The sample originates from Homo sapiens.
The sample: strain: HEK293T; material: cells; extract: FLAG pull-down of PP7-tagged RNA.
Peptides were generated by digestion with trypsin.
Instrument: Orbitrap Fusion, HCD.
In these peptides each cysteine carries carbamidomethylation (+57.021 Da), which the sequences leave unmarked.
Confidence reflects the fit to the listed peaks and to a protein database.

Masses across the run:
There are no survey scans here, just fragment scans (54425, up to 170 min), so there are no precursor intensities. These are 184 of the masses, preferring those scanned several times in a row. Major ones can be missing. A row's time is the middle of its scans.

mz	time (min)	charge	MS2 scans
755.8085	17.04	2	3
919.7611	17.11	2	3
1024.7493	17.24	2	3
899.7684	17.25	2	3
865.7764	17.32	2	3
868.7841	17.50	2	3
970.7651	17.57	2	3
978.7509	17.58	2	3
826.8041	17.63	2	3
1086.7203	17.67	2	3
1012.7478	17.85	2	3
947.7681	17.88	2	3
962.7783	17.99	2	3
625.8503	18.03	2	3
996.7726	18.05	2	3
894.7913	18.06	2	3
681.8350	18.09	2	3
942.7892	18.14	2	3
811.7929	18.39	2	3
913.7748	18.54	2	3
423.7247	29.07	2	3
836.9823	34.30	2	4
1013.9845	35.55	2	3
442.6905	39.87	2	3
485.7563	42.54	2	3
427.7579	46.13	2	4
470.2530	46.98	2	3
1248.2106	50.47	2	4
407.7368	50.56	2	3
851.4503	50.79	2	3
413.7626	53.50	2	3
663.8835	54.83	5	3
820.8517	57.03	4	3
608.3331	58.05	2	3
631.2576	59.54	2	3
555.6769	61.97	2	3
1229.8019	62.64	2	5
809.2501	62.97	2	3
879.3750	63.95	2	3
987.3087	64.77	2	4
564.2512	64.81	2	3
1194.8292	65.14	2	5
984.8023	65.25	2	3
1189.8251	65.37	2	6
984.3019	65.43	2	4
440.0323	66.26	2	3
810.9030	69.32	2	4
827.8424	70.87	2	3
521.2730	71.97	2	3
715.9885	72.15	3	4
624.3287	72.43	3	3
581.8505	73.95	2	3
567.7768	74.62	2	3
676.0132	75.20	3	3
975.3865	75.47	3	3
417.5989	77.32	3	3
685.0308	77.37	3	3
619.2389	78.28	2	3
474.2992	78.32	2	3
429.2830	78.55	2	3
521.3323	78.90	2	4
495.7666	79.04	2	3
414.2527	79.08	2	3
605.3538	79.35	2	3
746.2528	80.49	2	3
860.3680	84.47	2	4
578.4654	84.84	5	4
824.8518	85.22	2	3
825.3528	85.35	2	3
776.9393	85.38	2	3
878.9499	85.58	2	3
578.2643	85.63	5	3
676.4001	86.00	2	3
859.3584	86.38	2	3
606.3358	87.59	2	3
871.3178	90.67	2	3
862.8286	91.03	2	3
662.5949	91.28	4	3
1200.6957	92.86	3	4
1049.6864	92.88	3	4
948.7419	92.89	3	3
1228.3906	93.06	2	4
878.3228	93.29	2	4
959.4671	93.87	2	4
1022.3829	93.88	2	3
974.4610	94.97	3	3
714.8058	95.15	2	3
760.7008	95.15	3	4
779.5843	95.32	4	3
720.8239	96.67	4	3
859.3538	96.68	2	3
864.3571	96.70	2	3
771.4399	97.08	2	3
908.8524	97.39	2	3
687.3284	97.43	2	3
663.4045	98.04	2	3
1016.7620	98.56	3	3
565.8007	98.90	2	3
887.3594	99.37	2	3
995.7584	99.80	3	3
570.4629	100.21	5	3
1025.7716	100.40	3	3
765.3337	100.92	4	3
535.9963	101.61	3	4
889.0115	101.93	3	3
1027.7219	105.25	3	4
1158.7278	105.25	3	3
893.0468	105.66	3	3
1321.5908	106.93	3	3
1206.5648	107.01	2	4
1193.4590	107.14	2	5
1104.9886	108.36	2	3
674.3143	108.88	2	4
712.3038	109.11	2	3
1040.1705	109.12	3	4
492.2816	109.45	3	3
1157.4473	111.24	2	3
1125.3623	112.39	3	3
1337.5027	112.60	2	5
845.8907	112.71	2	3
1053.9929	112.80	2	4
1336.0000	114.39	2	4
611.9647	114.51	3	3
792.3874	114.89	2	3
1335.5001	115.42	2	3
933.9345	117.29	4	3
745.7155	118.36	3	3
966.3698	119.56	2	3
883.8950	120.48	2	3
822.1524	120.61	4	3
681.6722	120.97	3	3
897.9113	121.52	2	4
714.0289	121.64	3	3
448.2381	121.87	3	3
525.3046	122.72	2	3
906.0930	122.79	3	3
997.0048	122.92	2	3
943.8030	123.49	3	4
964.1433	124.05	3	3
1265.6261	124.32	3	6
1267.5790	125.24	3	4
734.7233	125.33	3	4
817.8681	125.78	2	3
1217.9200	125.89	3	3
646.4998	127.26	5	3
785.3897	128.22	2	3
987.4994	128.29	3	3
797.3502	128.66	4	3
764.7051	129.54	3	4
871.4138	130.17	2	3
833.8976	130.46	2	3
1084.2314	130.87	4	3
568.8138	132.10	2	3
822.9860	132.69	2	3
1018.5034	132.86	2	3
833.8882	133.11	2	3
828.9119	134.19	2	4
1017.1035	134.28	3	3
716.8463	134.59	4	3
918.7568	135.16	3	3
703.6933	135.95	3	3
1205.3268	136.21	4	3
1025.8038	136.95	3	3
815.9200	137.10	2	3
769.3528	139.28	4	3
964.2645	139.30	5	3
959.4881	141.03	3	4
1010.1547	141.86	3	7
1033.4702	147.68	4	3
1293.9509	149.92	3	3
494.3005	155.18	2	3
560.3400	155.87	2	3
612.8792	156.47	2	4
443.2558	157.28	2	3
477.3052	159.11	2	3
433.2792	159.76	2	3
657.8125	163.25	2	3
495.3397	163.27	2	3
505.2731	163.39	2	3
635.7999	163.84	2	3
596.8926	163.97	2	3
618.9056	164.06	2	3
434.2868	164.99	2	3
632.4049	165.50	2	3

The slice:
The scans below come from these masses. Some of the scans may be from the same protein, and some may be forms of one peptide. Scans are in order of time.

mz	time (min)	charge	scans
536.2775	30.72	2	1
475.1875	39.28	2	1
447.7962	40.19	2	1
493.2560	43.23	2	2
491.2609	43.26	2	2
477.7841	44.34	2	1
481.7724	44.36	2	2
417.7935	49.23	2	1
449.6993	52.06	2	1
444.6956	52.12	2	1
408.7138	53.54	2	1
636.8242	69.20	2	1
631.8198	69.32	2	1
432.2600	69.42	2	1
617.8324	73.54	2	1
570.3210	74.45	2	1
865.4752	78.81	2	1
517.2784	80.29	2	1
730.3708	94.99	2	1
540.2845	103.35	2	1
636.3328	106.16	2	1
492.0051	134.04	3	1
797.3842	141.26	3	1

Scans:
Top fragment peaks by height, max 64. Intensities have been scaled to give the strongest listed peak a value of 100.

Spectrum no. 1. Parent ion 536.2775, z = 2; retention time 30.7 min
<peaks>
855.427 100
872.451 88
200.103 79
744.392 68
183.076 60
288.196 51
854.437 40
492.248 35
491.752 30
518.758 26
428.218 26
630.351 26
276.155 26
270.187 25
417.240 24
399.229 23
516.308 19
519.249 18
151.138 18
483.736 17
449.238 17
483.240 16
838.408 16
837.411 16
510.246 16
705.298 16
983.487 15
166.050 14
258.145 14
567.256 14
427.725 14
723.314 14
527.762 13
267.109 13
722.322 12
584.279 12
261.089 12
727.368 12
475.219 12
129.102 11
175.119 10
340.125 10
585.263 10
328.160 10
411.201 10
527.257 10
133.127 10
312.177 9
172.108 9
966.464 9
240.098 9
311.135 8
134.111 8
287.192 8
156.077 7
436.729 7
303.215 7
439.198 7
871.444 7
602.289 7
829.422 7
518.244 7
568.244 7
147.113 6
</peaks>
Putative IDs:
#1 AQQNNVEHK(+4) (99%)
Fragment matches:
* 133.127 = y1-H2O
* 134.111 = y1-NH3
* 151.138 = y1
* 172.108 = a2
* 183.076 = b2-NH3
* 200.103 = b2
* 267.109 = int(EH)
* 270.187 = y2-H2O
* 288.196 = y2
* 311.135 = b3-NH3
* 328.160 = b3
* 399.229 = y3-H2O
* 417.240 = y3
* 427.725 = y7-H2O 2+
* 428.218 = y7-NH3 2+
* 436.729 = y7 2+
* 491.752 = y8-H2O 2+
* 492.248 = y8-NH3 2+
* 516.308 = y4
* 527.762 = precursor-NH3 2+
* 630.351 = y5
* 727.368 = y6-NH3
* 744.392 = y6
* 854.437 = y7-H2O
* 855.427 = y7-NH3
* 872.451 = y7
* 983.487 = y8-NH3

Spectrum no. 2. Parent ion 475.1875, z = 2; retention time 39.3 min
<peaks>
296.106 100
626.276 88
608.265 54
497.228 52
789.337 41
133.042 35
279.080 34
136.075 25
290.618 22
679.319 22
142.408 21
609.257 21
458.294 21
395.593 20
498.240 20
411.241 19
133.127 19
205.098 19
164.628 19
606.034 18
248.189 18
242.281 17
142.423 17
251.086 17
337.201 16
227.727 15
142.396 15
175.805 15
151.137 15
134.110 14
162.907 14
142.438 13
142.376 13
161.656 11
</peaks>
Putative IDs:
#1 CYECGEK(+4) (99%)
Fragment matches:
* 133.042 = a1
* 133.127 = y1-H2O
* 134.110 = y1-NH3
* 136.075 = Y immonium
* 151.137 = y1
* 296.106 = a2
* 337.201 = y3
* 497.228 = y4
* 608.265 = y5-H2O
* 609.257 = y5-NH3
* 626.276 = y5
* 789.337 = y6

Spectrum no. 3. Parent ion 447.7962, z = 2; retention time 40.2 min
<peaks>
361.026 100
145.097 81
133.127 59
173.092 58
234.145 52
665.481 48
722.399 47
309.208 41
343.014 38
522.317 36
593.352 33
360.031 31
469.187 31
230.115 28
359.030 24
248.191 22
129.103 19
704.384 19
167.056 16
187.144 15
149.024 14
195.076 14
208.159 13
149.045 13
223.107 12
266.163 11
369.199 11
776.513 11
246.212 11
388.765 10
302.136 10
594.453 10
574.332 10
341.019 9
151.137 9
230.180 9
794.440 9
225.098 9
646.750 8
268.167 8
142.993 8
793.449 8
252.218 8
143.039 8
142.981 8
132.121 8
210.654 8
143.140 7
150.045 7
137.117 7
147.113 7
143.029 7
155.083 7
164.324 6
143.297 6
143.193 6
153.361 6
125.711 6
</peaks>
Putative IDs:
#1 TQATLK(+4)PK(+4) (50%)
#2 something else (50%)
Fragment matches:
* 133.127 = y1-H2O
* 151.137 = y1
* 230.115 = b2
* 230.180 = y2-H2O
* 248.191 = y2
* 388.765 = y7-NH3 2+
* 594.453 = y5
* 665.481 = y6
* 776.513 = y7-NH3

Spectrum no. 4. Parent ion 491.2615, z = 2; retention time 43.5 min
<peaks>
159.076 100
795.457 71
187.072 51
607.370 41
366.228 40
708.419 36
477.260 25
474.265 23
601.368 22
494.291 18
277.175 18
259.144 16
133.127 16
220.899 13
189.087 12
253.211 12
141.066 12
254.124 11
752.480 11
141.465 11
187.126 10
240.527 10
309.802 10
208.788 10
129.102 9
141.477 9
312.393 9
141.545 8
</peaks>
Putative IDs:
#1 DASTLQSQK(+4) (99%)
Fragment matches:
* 133.127 = y1-H2O
* 159.076 = a2
* 187.072 = b2
* 189.087 = int(ST)
* 366.228 = y3
* 477.260 = y4-NH3
* 494.291 = y4
* 607.370 = y5
* 708.419 = y6
* 795.457 = y7

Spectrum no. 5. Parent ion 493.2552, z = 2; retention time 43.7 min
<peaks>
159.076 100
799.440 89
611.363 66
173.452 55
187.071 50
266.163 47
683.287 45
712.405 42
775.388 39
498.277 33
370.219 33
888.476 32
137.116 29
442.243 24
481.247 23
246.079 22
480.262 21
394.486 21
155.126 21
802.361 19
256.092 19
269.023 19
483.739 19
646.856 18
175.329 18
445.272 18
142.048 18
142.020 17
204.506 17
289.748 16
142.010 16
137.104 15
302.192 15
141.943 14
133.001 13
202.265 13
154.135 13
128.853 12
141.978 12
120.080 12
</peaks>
Against scan 4, this peptide measures about 3.99 Da heavier. The peaks in common include that scan's b2. Shifted by that mass: that scan's y3 to 370.219, y4 to 498.277, y5 to 611.363, y6 to 712.405, y7 to 799.440.
Putative IDs:
#1 DASTLQSQK(+8) (99%)
Fragment matches:
* 137.116 = y1-H2O
* 155.126 = y1
* 159.076 = a2
* 187.071 = b2
* 256.092 = b3-H2O
* 266.163 = y2-NH3
* 370.219 = y3
* 480.262 = y4-H2O
* 481.247 = y4-NH3
* 498.277 = y4
* 611.363 = y5
* 712.405 = y6
* 799.440 = y7

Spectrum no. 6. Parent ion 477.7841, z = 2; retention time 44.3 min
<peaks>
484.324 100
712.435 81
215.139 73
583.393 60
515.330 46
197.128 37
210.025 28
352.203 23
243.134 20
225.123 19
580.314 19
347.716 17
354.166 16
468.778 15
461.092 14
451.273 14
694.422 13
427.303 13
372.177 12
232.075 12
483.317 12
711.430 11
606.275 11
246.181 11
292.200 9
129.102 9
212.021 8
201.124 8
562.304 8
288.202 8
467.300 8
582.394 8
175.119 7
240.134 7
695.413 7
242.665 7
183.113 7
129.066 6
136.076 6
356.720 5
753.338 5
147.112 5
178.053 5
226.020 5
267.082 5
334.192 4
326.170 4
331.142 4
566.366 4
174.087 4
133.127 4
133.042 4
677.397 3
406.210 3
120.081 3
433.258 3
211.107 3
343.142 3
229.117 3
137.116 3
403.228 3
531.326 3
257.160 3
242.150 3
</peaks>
Putative IDs:
#1 EIEVGGGR(+6)K(+4) (99%)
Fragment matches:
* 133.127 = y1-H2O
* 201.124 = int(EV-CO)
* 211.107 = int(EV-H2O)
* 215.139 = a2
* 225.123 = b2-H2O
* 229.117 = int(EV)
* 242.665 = y5 2+
* 243.134 = b2
* 292.200 = y6 2+
* 334.192 = int(GGGR(+6))
* 347.716 = y7-H2O 2+
* 354.166 = b3-H2O
* 356.720 = y7 2+
* 372.177 = b3
* 427.303 = y4
* 467.300 = y5-NH3
* 468.778 = precursor-H2O 2+
* 484.324 = y5
* 566.366 = y6-NH3
* 583.393 = y6
* 694.422 = y7-H2O
* 695.413 = y7-NH3
* 712.435 = y7

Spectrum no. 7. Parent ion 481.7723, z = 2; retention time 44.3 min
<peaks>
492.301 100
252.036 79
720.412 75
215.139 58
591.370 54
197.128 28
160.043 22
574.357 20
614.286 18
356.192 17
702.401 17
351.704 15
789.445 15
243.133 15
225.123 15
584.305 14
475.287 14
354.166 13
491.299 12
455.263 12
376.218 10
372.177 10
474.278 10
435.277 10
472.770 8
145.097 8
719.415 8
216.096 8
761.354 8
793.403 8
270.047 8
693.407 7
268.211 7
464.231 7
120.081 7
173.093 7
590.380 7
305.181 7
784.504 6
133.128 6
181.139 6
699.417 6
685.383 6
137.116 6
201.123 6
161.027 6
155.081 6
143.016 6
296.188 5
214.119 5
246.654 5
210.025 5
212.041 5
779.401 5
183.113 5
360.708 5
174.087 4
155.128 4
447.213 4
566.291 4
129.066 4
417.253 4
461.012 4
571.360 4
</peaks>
Against scan 6, this peptide measures about 7.98 Da heavier. Recurring here: scan 6's b2 and b3. Shifted by that mass, divided by the ion's charge: scan 6's y4 to 435.277, y5 to 492.301, y5 2+ to 246.654, y6 to 591.370, y6 2+ to 296.188.
Putative IDs:
#1 EIEVGGGR(+10)K(+8) (99%)
Fragment matches:
* 137.116 = y1-H2O
* 155.128 = y1
* 214.119 = int(VGG)
* 215.139 = a2
* 225.123 = b2-H2O
* 243.133 = b2
* 246.654 = y5 2+
* 296.188 = y6 2+
* 351.704 = y7-H2O 2+
* 354.166 = b3-H2O
* 360.708 = y7 2+
* 372.177 = b3
* 417.253 = y8 2+
* 435.277 = y4
* 472.770 = precursor-H2O 2+
* 492.301 = y5
* 591.370 = y6
* 702.401 = y7-H2O
* 720.412 = y7

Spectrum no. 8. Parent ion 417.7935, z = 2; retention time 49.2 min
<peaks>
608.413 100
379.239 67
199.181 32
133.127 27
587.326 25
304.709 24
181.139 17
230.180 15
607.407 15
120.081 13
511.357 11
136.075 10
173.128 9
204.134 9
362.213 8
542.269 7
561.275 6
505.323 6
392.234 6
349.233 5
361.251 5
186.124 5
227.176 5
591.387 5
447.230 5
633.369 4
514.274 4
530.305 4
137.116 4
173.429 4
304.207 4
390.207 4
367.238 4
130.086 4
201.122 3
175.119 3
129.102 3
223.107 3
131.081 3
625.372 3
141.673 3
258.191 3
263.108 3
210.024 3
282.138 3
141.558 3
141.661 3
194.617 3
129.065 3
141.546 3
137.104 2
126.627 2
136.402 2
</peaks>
Putative IDs:
#1 ILPK(+4)PTR(+6) (99%)
Fragment matches:
* 181.139 = y1
* 199.181 = a2
* 227.176 = b2
* 230.180 = int(PK(+4))
* 304.709 = y5 2+
* 361.251 = y6 2+
* 362.213 = y3-NH3
* 379.239 = y3
* 511.357 = y4
* 591.387 = y5-NH3
* 608.413 = y5

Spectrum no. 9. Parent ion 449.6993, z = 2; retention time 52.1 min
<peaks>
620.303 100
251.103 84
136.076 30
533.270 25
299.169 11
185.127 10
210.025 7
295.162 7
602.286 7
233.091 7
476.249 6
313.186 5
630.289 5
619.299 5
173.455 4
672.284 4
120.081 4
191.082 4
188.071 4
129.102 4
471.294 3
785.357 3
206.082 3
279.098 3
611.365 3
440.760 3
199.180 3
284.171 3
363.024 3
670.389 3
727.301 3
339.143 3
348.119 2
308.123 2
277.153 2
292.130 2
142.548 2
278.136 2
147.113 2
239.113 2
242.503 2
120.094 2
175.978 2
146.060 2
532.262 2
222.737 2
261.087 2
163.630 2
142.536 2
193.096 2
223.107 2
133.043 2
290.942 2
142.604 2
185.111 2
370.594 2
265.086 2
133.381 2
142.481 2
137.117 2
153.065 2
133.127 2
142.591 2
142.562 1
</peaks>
Putative IDs:
#1 DYSGYQR(+10) (99%)
Fragment matches:
* 136.076 = Y immonium
* 185.127 = y1
* 251.103 = a2
* 261.087 = b2-H2O
* 279.098 = b2
* 292.130 = int(YQ)
* 308.123 = int(YSG)
* 313.186 = y2
* 348.119 = b3-H2O
* 476.249 = y3
* 533.270 = y4
* 602.286 = y5-H2O
* 620.303 = y5

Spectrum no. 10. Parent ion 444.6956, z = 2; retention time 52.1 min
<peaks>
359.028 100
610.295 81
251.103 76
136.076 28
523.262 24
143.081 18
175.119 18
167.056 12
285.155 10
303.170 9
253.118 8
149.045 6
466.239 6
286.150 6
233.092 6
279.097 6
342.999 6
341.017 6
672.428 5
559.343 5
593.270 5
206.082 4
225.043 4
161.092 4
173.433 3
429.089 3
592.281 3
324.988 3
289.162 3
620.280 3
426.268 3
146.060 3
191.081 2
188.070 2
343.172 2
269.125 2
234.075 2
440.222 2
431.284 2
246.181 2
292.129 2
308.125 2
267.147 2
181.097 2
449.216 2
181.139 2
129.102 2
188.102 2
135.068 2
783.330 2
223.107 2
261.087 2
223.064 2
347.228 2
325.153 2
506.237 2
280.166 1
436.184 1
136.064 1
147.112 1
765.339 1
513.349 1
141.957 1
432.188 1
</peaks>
Against scan 9, this peptide measures about 10.01 Da lighter. The peaks in common include scan 9's b2. Moved by the same mass: scan 9's y1 to 175.119, y3 to 466.239, y4 to 523.262, y5 to 610.295.
Putative IDs:
#1 DYSGYQR (90%)
Fragment matches:
* 136.076 = Y immonium
* 175.119 = y1
* 251.103 = a2
* 261.087 = b2-H2O
* 279.097 = b2
* 286.150 = y2-NH3
* 292.129 = int(YQ)
* 308.125 = int(YSG)
* 436.184 = precursor-NH3 2+
* 449.216 = y3-NH3
* 466.239 = y3
* 506.237 = y4-NH3
* 523.262 = y4
* 592.281 = y5-H2O
* 593.270 = y5-NH3
* 610.295 = y5

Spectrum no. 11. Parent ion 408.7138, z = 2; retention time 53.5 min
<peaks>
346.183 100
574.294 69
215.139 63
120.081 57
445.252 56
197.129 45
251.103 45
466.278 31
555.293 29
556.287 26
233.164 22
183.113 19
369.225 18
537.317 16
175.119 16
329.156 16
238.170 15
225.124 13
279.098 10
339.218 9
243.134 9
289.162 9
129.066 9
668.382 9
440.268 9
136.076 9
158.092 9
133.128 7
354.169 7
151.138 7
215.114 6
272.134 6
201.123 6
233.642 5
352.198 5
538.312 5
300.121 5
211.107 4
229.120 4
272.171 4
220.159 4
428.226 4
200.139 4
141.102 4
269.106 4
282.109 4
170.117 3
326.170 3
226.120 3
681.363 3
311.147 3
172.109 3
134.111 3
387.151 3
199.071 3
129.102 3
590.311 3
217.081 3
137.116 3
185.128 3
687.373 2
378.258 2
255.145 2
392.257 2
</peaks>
Against scan 6, the neutral mass is about 138.14 Da lighter. The peaks in common include scan 6's b2. Shifted by that mass: scan 6's y4 to 289.162 (y3 here), y5 to 346.183 (y4 here), y6 to 445.252 (y5 here), y7 to 574.294 (y6 here).
Putative IDs:
#1 EIEVGGGR (99%)
Fragment matches:
* 158.092 = y1-NH3
* 175.119 = y1
* 201.123 = int(EV-CO)
* 211.107 = int(EV-H2O)
* 215.114 = y2-NH3
* 215.139 = a2
* 225.124 = b2-H2O
* 229.120 = int(EV)
* 243.134 = b2
* 272.134 = y3-NH3
* 289.162 = y3
* 329.156 = y4-NH3
* 346.183 = y4
* 354.169 = b3-H2O
* 428.226 = y5-NH3
* 445.252 = y5
* 556.287 = y6-H2O
* 574.294 = y6
* 687.373 = y7

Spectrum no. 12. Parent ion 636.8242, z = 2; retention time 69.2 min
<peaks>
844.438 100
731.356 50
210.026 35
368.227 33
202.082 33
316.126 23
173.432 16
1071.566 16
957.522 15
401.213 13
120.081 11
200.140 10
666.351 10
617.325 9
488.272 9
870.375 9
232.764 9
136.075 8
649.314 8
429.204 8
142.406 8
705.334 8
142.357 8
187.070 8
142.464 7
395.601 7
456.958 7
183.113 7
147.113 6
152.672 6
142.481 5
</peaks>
Putative IDs:
#1 SNNIINETTTR(+10) (99%)
Fragment matches:
* 202.082 = b2
* 316.126 = b3
* 401.213 = a4
* 429.204 = b4
* 488.272 = y4
* 731.356 = y6
* 844.438 = y7
* 957.522 = y8
* 1071.566 = y9

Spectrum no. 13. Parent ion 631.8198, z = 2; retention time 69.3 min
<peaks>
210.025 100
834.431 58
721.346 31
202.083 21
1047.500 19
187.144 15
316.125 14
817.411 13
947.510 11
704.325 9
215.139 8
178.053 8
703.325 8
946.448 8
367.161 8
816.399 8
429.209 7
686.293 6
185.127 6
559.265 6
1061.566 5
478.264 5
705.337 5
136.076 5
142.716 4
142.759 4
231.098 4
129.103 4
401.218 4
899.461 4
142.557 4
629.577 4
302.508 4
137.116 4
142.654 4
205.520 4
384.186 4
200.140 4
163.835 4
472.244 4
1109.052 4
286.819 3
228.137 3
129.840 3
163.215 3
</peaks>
Against scan 12, this peptide measures about 10.01 Da lighter. The peaks in common include scan 12's b2, b3 and b4. Shifted by that mass: that scan's y4 to 478.264, y6 to 721.346, y7 to 834.431, y8 to 947.510, y9 to 1061.566.
Putative IDs:
#1 SNNIINETTTR (99%)
Fragment matches:
* 202.083 = b2
* 316.125 = b3
* 429.209 = b4
* 478.264 = y4
* 704.325 = y6-NH3
* 721.346 = y6
* 817.411 = y7-NH3
* 834.431 = y7
* 947.510 = y8
* 1061.566 = y9

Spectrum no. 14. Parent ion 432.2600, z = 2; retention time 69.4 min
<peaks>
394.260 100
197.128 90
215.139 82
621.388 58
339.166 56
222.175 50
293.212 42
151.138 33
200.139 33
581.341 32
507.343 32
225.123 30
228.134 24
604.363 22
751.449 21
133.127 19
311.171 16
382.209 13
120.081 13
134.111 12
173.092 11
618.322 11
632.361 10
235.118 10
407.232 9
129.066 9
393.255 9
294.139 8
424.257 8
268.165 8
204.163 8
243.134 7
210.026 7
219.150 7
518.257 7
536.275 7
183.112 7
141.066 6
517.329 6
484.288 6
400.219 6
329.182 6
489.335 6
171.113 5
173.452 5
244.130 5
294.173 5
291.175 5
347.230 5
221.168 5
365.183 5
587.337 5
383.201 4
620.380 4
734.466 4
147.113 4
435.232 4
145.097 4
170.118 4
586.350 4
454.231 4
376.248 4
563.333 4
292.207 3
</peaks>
Putative IDs:
#1 ELNITAAK(+4) (99%)
Fragment matches:
* 133.127 = y1-H2O
* 134.111 = y1-NH3
* 145.097 = int(TA-CO)
* 151.138 = y1
* 173.092 = int(TA)
* 200.139 = int(LN-CO)
* 204.163 = y2-H2O
* 215.139 = a2
* 222.175 = y2
* 225.123 = b2-H2O
* 228.134 = int(LN)
* 243.134 = b2
* 244.130 = int(TAA)
* 293.212 = y3
* 329.182 = a3
* 339.166 = b3-H2O
* 376.248 = y4-H2O
* 394.260 = y4
* 400.219 = int(NITA)
* 489.335 = y5-H2O
* 507.343 = y5
* 604.363 = y6-NH3
* 621.388 = y6
* 734.466 = y7

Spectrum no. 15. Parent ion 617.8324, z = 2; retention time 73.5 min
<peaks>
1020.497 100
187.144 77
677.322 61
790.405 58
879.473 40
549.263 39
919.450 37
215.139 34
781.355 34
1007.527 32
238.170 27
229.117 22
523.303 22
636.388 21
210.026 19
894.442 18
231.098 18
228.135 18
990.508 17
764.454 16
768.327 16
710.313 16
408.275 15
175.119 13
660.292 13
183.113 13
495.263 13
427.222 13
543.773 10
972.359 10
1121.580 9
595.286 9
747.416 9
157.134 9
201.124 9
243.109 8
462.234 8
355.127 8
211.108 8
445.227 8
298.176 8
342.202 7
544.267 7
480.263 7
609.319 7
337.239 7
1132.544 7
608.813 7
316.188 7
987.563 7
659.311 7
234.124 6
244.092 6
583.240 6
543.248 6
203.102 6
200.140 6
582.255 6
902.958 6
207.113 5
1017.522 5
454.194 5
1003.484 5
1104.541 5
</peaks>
Putative IDs:
#1 LNQDQLDAVSK(+4) (99%)
Fragment matches:
* 200.140 = a2
* 211.108 = b2-NH3
* 228.135 = b2
* 238.170 = y2
* 337.239 = y3
* 408.275 = y4
* 454.194 = b4-NH3
* 495.263 = y9-H2O 2+
* 523.303 = y5
* 582.255 = b5-NH3
* 609.319 = precursor-NH3 2+
* 636.388 = y6
* 747.416 = y7-NH3
* 764.454 = y7
* 879.473 = y8
* 990.508 = y9-NH3
* 1007.527 = y9
* 1104.541 = y10-NH3
* 1121.580 = y10

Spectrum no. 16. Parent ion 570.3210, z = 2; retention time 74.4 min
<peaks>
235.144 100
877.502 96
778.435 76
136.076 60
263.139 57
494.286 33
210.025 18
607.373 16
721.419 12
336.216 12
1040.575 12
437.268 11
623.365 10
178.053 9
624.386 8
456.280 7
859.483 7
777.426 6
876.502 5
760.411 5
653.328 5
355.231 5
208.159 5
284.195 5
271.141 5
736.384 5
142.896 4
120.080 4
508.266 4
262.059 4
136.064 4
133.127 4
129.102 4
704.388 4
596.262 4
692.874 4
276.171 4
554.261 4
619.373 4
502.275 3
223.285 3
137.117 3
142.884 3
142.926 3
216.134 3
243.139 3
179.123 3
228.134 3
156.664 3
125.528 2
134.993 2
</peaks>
Putative IDs:
#1 VYVGNLGTGAGK(+4) (99%)
Fragment matches:
* 133.127 = y1-H2O
* 136.076 = Y immonium
* 208.159 = y2
* 228.134 = int(NL)
* 235.144 = a2
* 263.139 = b2
* 271.141 = int(VGN)
* 336.216 = y4
* 437.268 = y5
* 494.286 = y6
* 607.373 = y7
* 704.388 = y8-NH3
* 721.419 = y8
* 760.411 = y9-H2O
* 778.435 = y9
* 859.483 = y10-H2O
* 877.502 = y10
* 1040.575 = y11

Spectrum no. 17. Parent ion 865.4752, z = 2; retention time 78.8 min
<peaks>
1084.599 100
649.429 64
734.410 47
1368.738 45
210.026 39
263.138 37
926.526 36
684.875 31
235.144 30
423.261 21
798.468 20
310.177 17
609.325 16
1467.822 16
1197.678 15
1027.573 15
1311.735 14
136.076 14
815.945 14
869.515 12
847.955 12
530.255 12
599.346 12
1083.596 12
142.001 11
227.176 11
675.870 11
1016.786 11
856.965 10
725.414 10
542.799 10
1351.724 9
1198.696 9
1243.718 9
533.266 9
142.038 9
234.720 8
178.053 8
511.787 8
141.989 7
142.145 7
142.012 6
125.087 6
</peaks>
Compared with scan 16, the neutral mass is about 590.31 Da heavier. Shared peaks include that scan's b2. Shifted by that mass: that scan's y2 to 798.468 (y7 here), y4 to 926.526 (y9 here), y5 to 1027.573 (y10 here), y6 to 1084.599 (y11 here), y7 to 1197.678 (y12 here).
Putative IDs:
#1 VYVGNLGTGAGK(+4)GELER(+6) (99%)
Fragment matches:
* 136.076 = Y immonium
* 235.144 = a2
* 263.138 = b2
* 310.177 = y2
* 423.261 = y3
* 533.266 = b5
* 542.799 = y11 2+
* 599.346 = y12 2+
* 609.325 = y5
* 675.870 = y14-H2O 2+
* 684.875 = y14 2+
* 725.414 = y15-H2O 2+
* 734.410 = y15 2+
* 798.468 = y7
* 815.945 = y16 2+
* 856.965 = precursor-NH3 2+
* 869.515 = y8
* 926.526 = y9
* 1027.573 = y10
* 1084.599 = y11
* 1197.678 = y12
* 1311.735 = y13
* 1351.724 = y14-NH3
* 1368.738 = y14
* 1467.822 = y15

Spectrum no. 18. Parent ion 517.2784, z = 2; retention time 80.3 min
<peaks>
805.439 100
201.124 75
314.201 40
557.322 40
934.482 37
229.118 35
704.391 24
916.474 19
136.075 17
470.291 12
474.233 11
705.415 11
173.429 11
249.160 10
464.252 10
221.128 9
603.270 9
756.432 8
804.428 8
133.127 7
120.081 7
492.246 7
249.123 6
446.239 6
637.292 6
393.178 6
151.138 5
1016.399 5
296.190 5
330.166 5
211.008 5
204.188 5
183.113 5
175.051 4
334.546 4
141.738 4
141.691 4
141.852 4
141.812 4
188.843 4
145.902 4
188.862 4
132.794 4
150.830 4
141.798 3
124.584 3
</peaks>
Putative IDs:
#1 VETFSGVYK(+4) (99%)
Fragment matches:
* 120.081 = F immonium
* 133.127 = y1-H2O
* 136.075 = Y immonium
* 151.138 = y1
* 201.124 = a2
* 221.128 = int(TF-CO)
* 229.118 = b2
* 249.123 = int(TF)
* 296.190 = y2-H2O
* 314.201 = y2
* 330.166 = b3
* 393.178 = int(TFSG)
* 470.291 = y4
* 557.322 = y5
* 704.391 = y6
* 805.439 = y7
* 916.474 = y8-H2O
* 934.482 = y8

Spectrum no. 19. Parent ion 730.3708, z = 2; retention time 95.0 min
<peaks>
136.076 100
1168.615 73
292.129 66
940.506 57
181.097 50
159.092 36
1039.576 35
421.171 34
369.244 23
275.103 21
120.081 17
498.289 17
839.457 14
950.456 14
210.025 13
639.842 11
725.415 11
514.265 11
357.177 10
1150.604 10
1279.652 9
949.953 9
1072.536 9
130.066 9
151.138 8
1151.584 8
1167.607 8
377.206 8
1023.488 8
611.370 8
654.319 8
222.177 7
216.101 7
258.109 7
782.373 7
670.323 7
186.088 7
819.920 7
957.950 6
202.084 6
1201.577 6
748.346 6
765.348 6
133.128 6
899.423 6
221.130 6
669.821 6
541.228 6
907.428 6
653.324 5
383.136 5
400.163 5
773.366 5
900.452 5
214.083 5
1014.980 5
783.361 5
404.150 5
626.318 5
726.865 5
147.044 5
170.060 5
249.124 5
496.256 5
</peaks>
Putative IDs:
#1 YQEVTNNLEFAK(+4) (99%)
Fragment matches:
* 120.081 = F immonium
* 133.128 = y1-H2O
* 136.076 = Y immonium
* 151.138 = y1
* 222.177 = y2
* 258.109 = int(QE)
* 275.103 = b2-NH3
* 292.129 = b2
* 357.177 = int(QEV)
* 369.244 = y3
* 404.150 = b3-NH3
* 421.171 = b3
* 498.289 = y4
* 611.370 = y5
* 639.842 = y11-H2O 2+
* 725.415 = y6
* 839.457 = y7
* 940.506 = y8
* 1039.576 = y9
* 1150.604 = y10-H2O
* 1151.584 = y10-NH3
* 1168.615 = y10
* 1279.652 = y11-NH3

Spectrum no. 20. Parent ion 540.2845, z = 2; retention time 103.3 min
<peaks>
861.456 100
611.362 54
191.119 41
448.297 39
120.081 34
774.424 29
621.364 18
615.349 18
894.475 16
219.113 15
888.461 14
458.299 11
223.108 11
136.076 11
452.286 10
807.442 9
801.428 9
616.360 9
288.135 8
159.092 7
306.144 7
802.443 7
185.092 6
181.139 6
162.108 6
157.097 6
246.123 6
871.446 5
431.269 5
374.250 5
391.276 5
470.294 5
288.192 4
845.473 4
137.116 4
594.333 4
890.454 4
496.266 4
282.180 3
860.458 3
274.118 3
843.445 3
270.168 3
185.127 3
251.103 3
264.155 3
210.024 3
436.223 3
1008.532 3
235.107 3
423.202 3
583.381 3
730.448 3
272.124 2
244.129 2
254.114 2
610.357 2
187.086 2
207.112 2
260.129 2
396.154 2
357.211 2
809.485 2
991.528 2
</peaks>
Putative IDs:
#1 AFSYYGPLR(+6) (99%)
Fragment matches:
* 120.081 = F immonium
* 136.076 = Y immonium
* 181.139 = y1
* 191.119 = a2
* 207.112 = int(FS-CO)
* 219.113 = b2
* 223.108 = int(SY-CO)
* 235.107 = int(FS)
* 251.103 = int(SY)
* 288.135 = b3-H2O
* 306.144 = b3
* 374.250 = y3-NH3
* 391.276 = y3
* 431.269 = y4-NH3
* 448.297 = y4
* 594.333 = y5-NH3
* 611.362 = y5
* 774.424 = y6
* 843.445 = y7-H2O
* 861.456 = y7
* 1008.532 = y8

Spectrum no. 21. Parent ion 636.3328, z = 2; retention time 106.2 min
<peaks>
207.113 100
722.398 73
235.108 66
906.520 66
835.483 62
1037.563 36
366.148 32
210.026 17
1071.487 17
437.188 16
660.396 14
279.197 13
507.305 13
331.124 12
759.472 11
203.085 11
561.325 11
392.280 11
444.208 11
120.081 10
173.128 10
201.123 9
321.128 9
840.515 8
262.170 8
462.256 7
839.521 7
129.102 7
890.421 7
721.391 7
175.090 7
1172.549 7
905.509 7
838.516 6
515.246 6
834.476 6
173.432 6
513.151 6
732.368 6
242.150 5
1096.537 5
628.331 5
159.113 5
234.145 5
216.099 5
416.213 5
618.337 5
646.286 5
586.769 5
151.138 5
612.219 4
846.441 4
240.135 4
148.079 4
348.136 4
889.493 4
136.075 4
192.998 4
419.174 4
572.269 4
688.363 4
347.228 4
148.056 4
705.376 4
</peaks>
Putative IDs:
#1 SFMALSQDIQK(+4) (99%)
Fragment matches:
* 120.081 = F immonium
* 151.138 = y1
* 173.128 = int(LS-CO)
* 175.090 = int(MA-CO)
* 201.123 = int(LS)
* 203.085 = int(MA)
* 207.113 = a2
* 216.099 = int(SQ)
* 235.108 = b2
* 242.150 = int(IQ)
* 262.170 = y2-NH3
* 279.197 = y2
* 331.124 = int(SQD)
* 348.136 = b3-H2O
* 366.148 = b3
* 392.280 = y3
* 419.174 = b4-H2O
* 437.188 = b4
* 444.208 = int(LSQD)
* 507.305 = y4
* 618.337 = y5-NH3
* 705.376 = y6-NH3
* 722.398 = y6
* 835.483 = y7
* 889.493 = y8-NH3
* 906.520 = y8
* 1037.563 = y9

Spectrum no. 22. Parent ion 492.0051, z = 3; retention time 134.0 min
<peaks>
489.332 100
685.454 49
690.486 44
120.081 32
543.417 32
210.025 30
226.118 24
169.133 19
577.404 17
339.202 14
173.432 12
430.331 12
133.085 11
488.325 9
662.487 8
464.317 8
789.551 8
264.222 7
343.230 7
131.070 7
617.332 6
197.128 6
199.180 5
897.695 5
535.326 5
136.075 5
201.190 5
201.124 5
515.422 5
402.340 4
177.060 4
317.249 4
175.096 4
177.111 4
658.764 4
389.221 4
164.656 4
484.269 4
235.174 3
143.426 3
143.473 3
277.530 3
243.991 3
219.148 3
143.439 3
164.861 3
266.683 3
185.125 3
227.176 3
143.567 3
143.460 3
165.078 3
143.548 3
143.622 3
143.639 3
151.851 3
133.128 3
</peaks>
Putative IDs:
#1 K(+4)AIIIFVPVPQLK(+4) (99%)
Fragment matches:
* 120.081 = F immonium
* 133.128 = y1-H2O
* 169.133 = int(VP-CO)
* 197.128 = int(VP)
* 199.180 = int(II-CO)
* 226.118 = int(PQ)
* 227.176 = int(II)
* 264.222 = y2
* 317.249 = b3
* 339.202 = int(PQL)
* 343.230 = y6 2+
* 402.340 = a4
* 430.331 = b4
* 489.332 = y4
* 515.422 = a5
* 535.326 = int(PVPQL)
* 543.417 = b5
* 662.487 = a6
* 685.454 = y6
* 690.486 = b6
* 789.551 = b7

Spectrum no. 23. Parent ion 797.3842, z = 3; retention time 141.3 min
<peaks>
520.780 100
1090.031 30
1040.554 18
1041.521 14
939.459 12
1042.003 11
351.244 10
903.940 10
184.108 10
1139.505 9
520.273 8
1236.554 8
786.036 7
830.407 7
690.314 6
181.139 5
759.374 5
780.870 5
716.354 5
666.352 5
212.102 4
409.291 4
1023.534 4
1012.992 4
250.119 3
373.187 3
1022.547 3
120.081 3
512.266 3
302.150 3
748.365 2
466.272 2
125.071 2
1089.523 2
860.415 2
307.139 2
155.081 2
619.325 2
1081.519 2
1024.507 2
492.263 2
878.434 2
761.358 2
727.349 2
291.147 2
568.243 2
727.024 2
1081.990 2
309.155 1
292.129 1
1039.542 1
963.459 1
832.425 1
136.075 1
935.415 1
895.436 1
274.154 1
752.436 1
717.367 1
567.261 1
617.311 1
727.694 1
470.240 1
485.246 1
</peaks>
Putative IDs:
#1 NPPGFAFVEFEDPR(+6)DAEDAVR(+6) (99%)
Fragment matches:
* 120.081 = F immonium
* 155.081 = int(PG)
* 181.139 = y1
* 184.108 = a2
* 212.102 = b2
* 291.147 = b3-H2O
* 292.129 = b3-NH3
* 302.150 = int(PGF)
* 309.155 = b3
* 351.244 = y3
* 373.187 = int(PGFA)
* 466.272 = y4
* 470.240 = int(PPGFA)
* 512.266 = y9-NH3 2+
* 520.780 = y9 2+
* 567.261 = b6-NH3
* 617.311 = int(PPGFAF)
* 619.325 = int(PGFAFV)
* 666.352 = y6
* 690.314 = int(PR(+6)DAED)
* 716.354 = y12 2+
* 727.024 = y19 3+
* 759.374 = y20 3+
* 780.870 = y13 2+
* 903.940 = y15 2+
* 939.459 = y16 2+
* 1012.992 = y17 2+
* 1022.547 = y9-H2O
* 1023.534 = y9-NH3
* 1040.554 = y9
* 1081.519 = y19-NH3 2+
* 1090.031 = y19 2+

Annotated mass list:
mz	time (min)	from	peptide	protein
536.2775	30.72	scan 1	AQQNNVEHK(+4)	RPS7
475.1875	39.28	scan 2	CYECGEK(+4)	SRSF7
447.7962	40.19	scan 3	TQATLK(+4)PK(+4) (uncertain)	NOP2, if the peptide is right
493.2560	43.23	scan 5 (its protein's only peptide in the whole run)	DASTLQSQK(+8)	HMGN4 (rests on one peptide)
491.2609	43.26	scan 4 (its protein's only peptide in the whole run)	DASTLQSQK(+4)	HMGN4 (rests on one peptide)
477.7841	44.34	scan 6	EIEVGGGR(+6)K(+4)	RPS7
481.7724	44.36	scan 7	EIEVGGGR(+10)K(+8)	RPS7
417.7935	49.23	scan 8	ILPK(+4)PTR(+6)	RPS7
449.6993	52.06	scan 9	DYSGYQR(+10)	CAPRIN1
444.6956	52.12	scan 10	DYSGYQR	CAPRIN1
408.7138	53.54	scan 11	EIEVGGGR	RPS7
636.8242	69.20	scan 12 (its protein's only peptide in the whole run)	SNNIINETTTR(+10)	SMC4 (rests on one peptide)
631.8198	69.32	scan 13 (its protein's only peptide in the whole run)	SNNIINETTTR	SMC4 (rests on one peptide)
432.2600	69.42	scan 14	ELNITAAK(+4)	RPS7
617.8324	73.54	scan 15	LNQDQLDAVSK(+4)	CAPRIN1
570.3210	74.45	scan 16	VYVGNLGTGAGK(+4)	SRSF7
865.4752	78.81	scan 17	VYVGNLGTGAGK(+4)GELER(+6)	SRSF7
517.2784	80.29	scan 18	VETFSGVYK(+4)	RPS7
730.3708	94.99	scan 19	YQEVTNNLEFAK(+4)	CAPRIN1
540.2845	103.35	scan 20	AFSYYGPLR(+6)	SRSF7
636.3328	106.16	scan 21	SFMALSQDIQK(+4)	CAPRIN1
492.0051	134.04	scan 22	K(+4)AIIIFVPVPQLK(+4)	RPS7
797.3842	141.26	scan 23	NPPGFAFVEFEDPR(+6)DAEDAVR(+6)	SRSF7

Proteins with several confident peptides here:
- Scans 1, 6, 7, 8, 11, 14, 18 and 22: 7 peptides of Small ribosomal subunit protein eS7 (RPS7, P62081). These scans cover residues 42-70, 100-106 and 161-178 of its 194 residues.
- Scans 2, 16, 17, 20 and 23: 5 peptides of Serine/arginine-rich splicing factor 7 (SRSF7, Q16629). These scans cover residues 13-38, 45-65 and 106-112 of its 238 residues.
- Scans 9, 10, 15, 19 and 21: 4 peptides of Caprin-1 (CAPRIN1, Q14444). These scans cover residues 88-110, 115-125 and 661-667 of its 709 residues.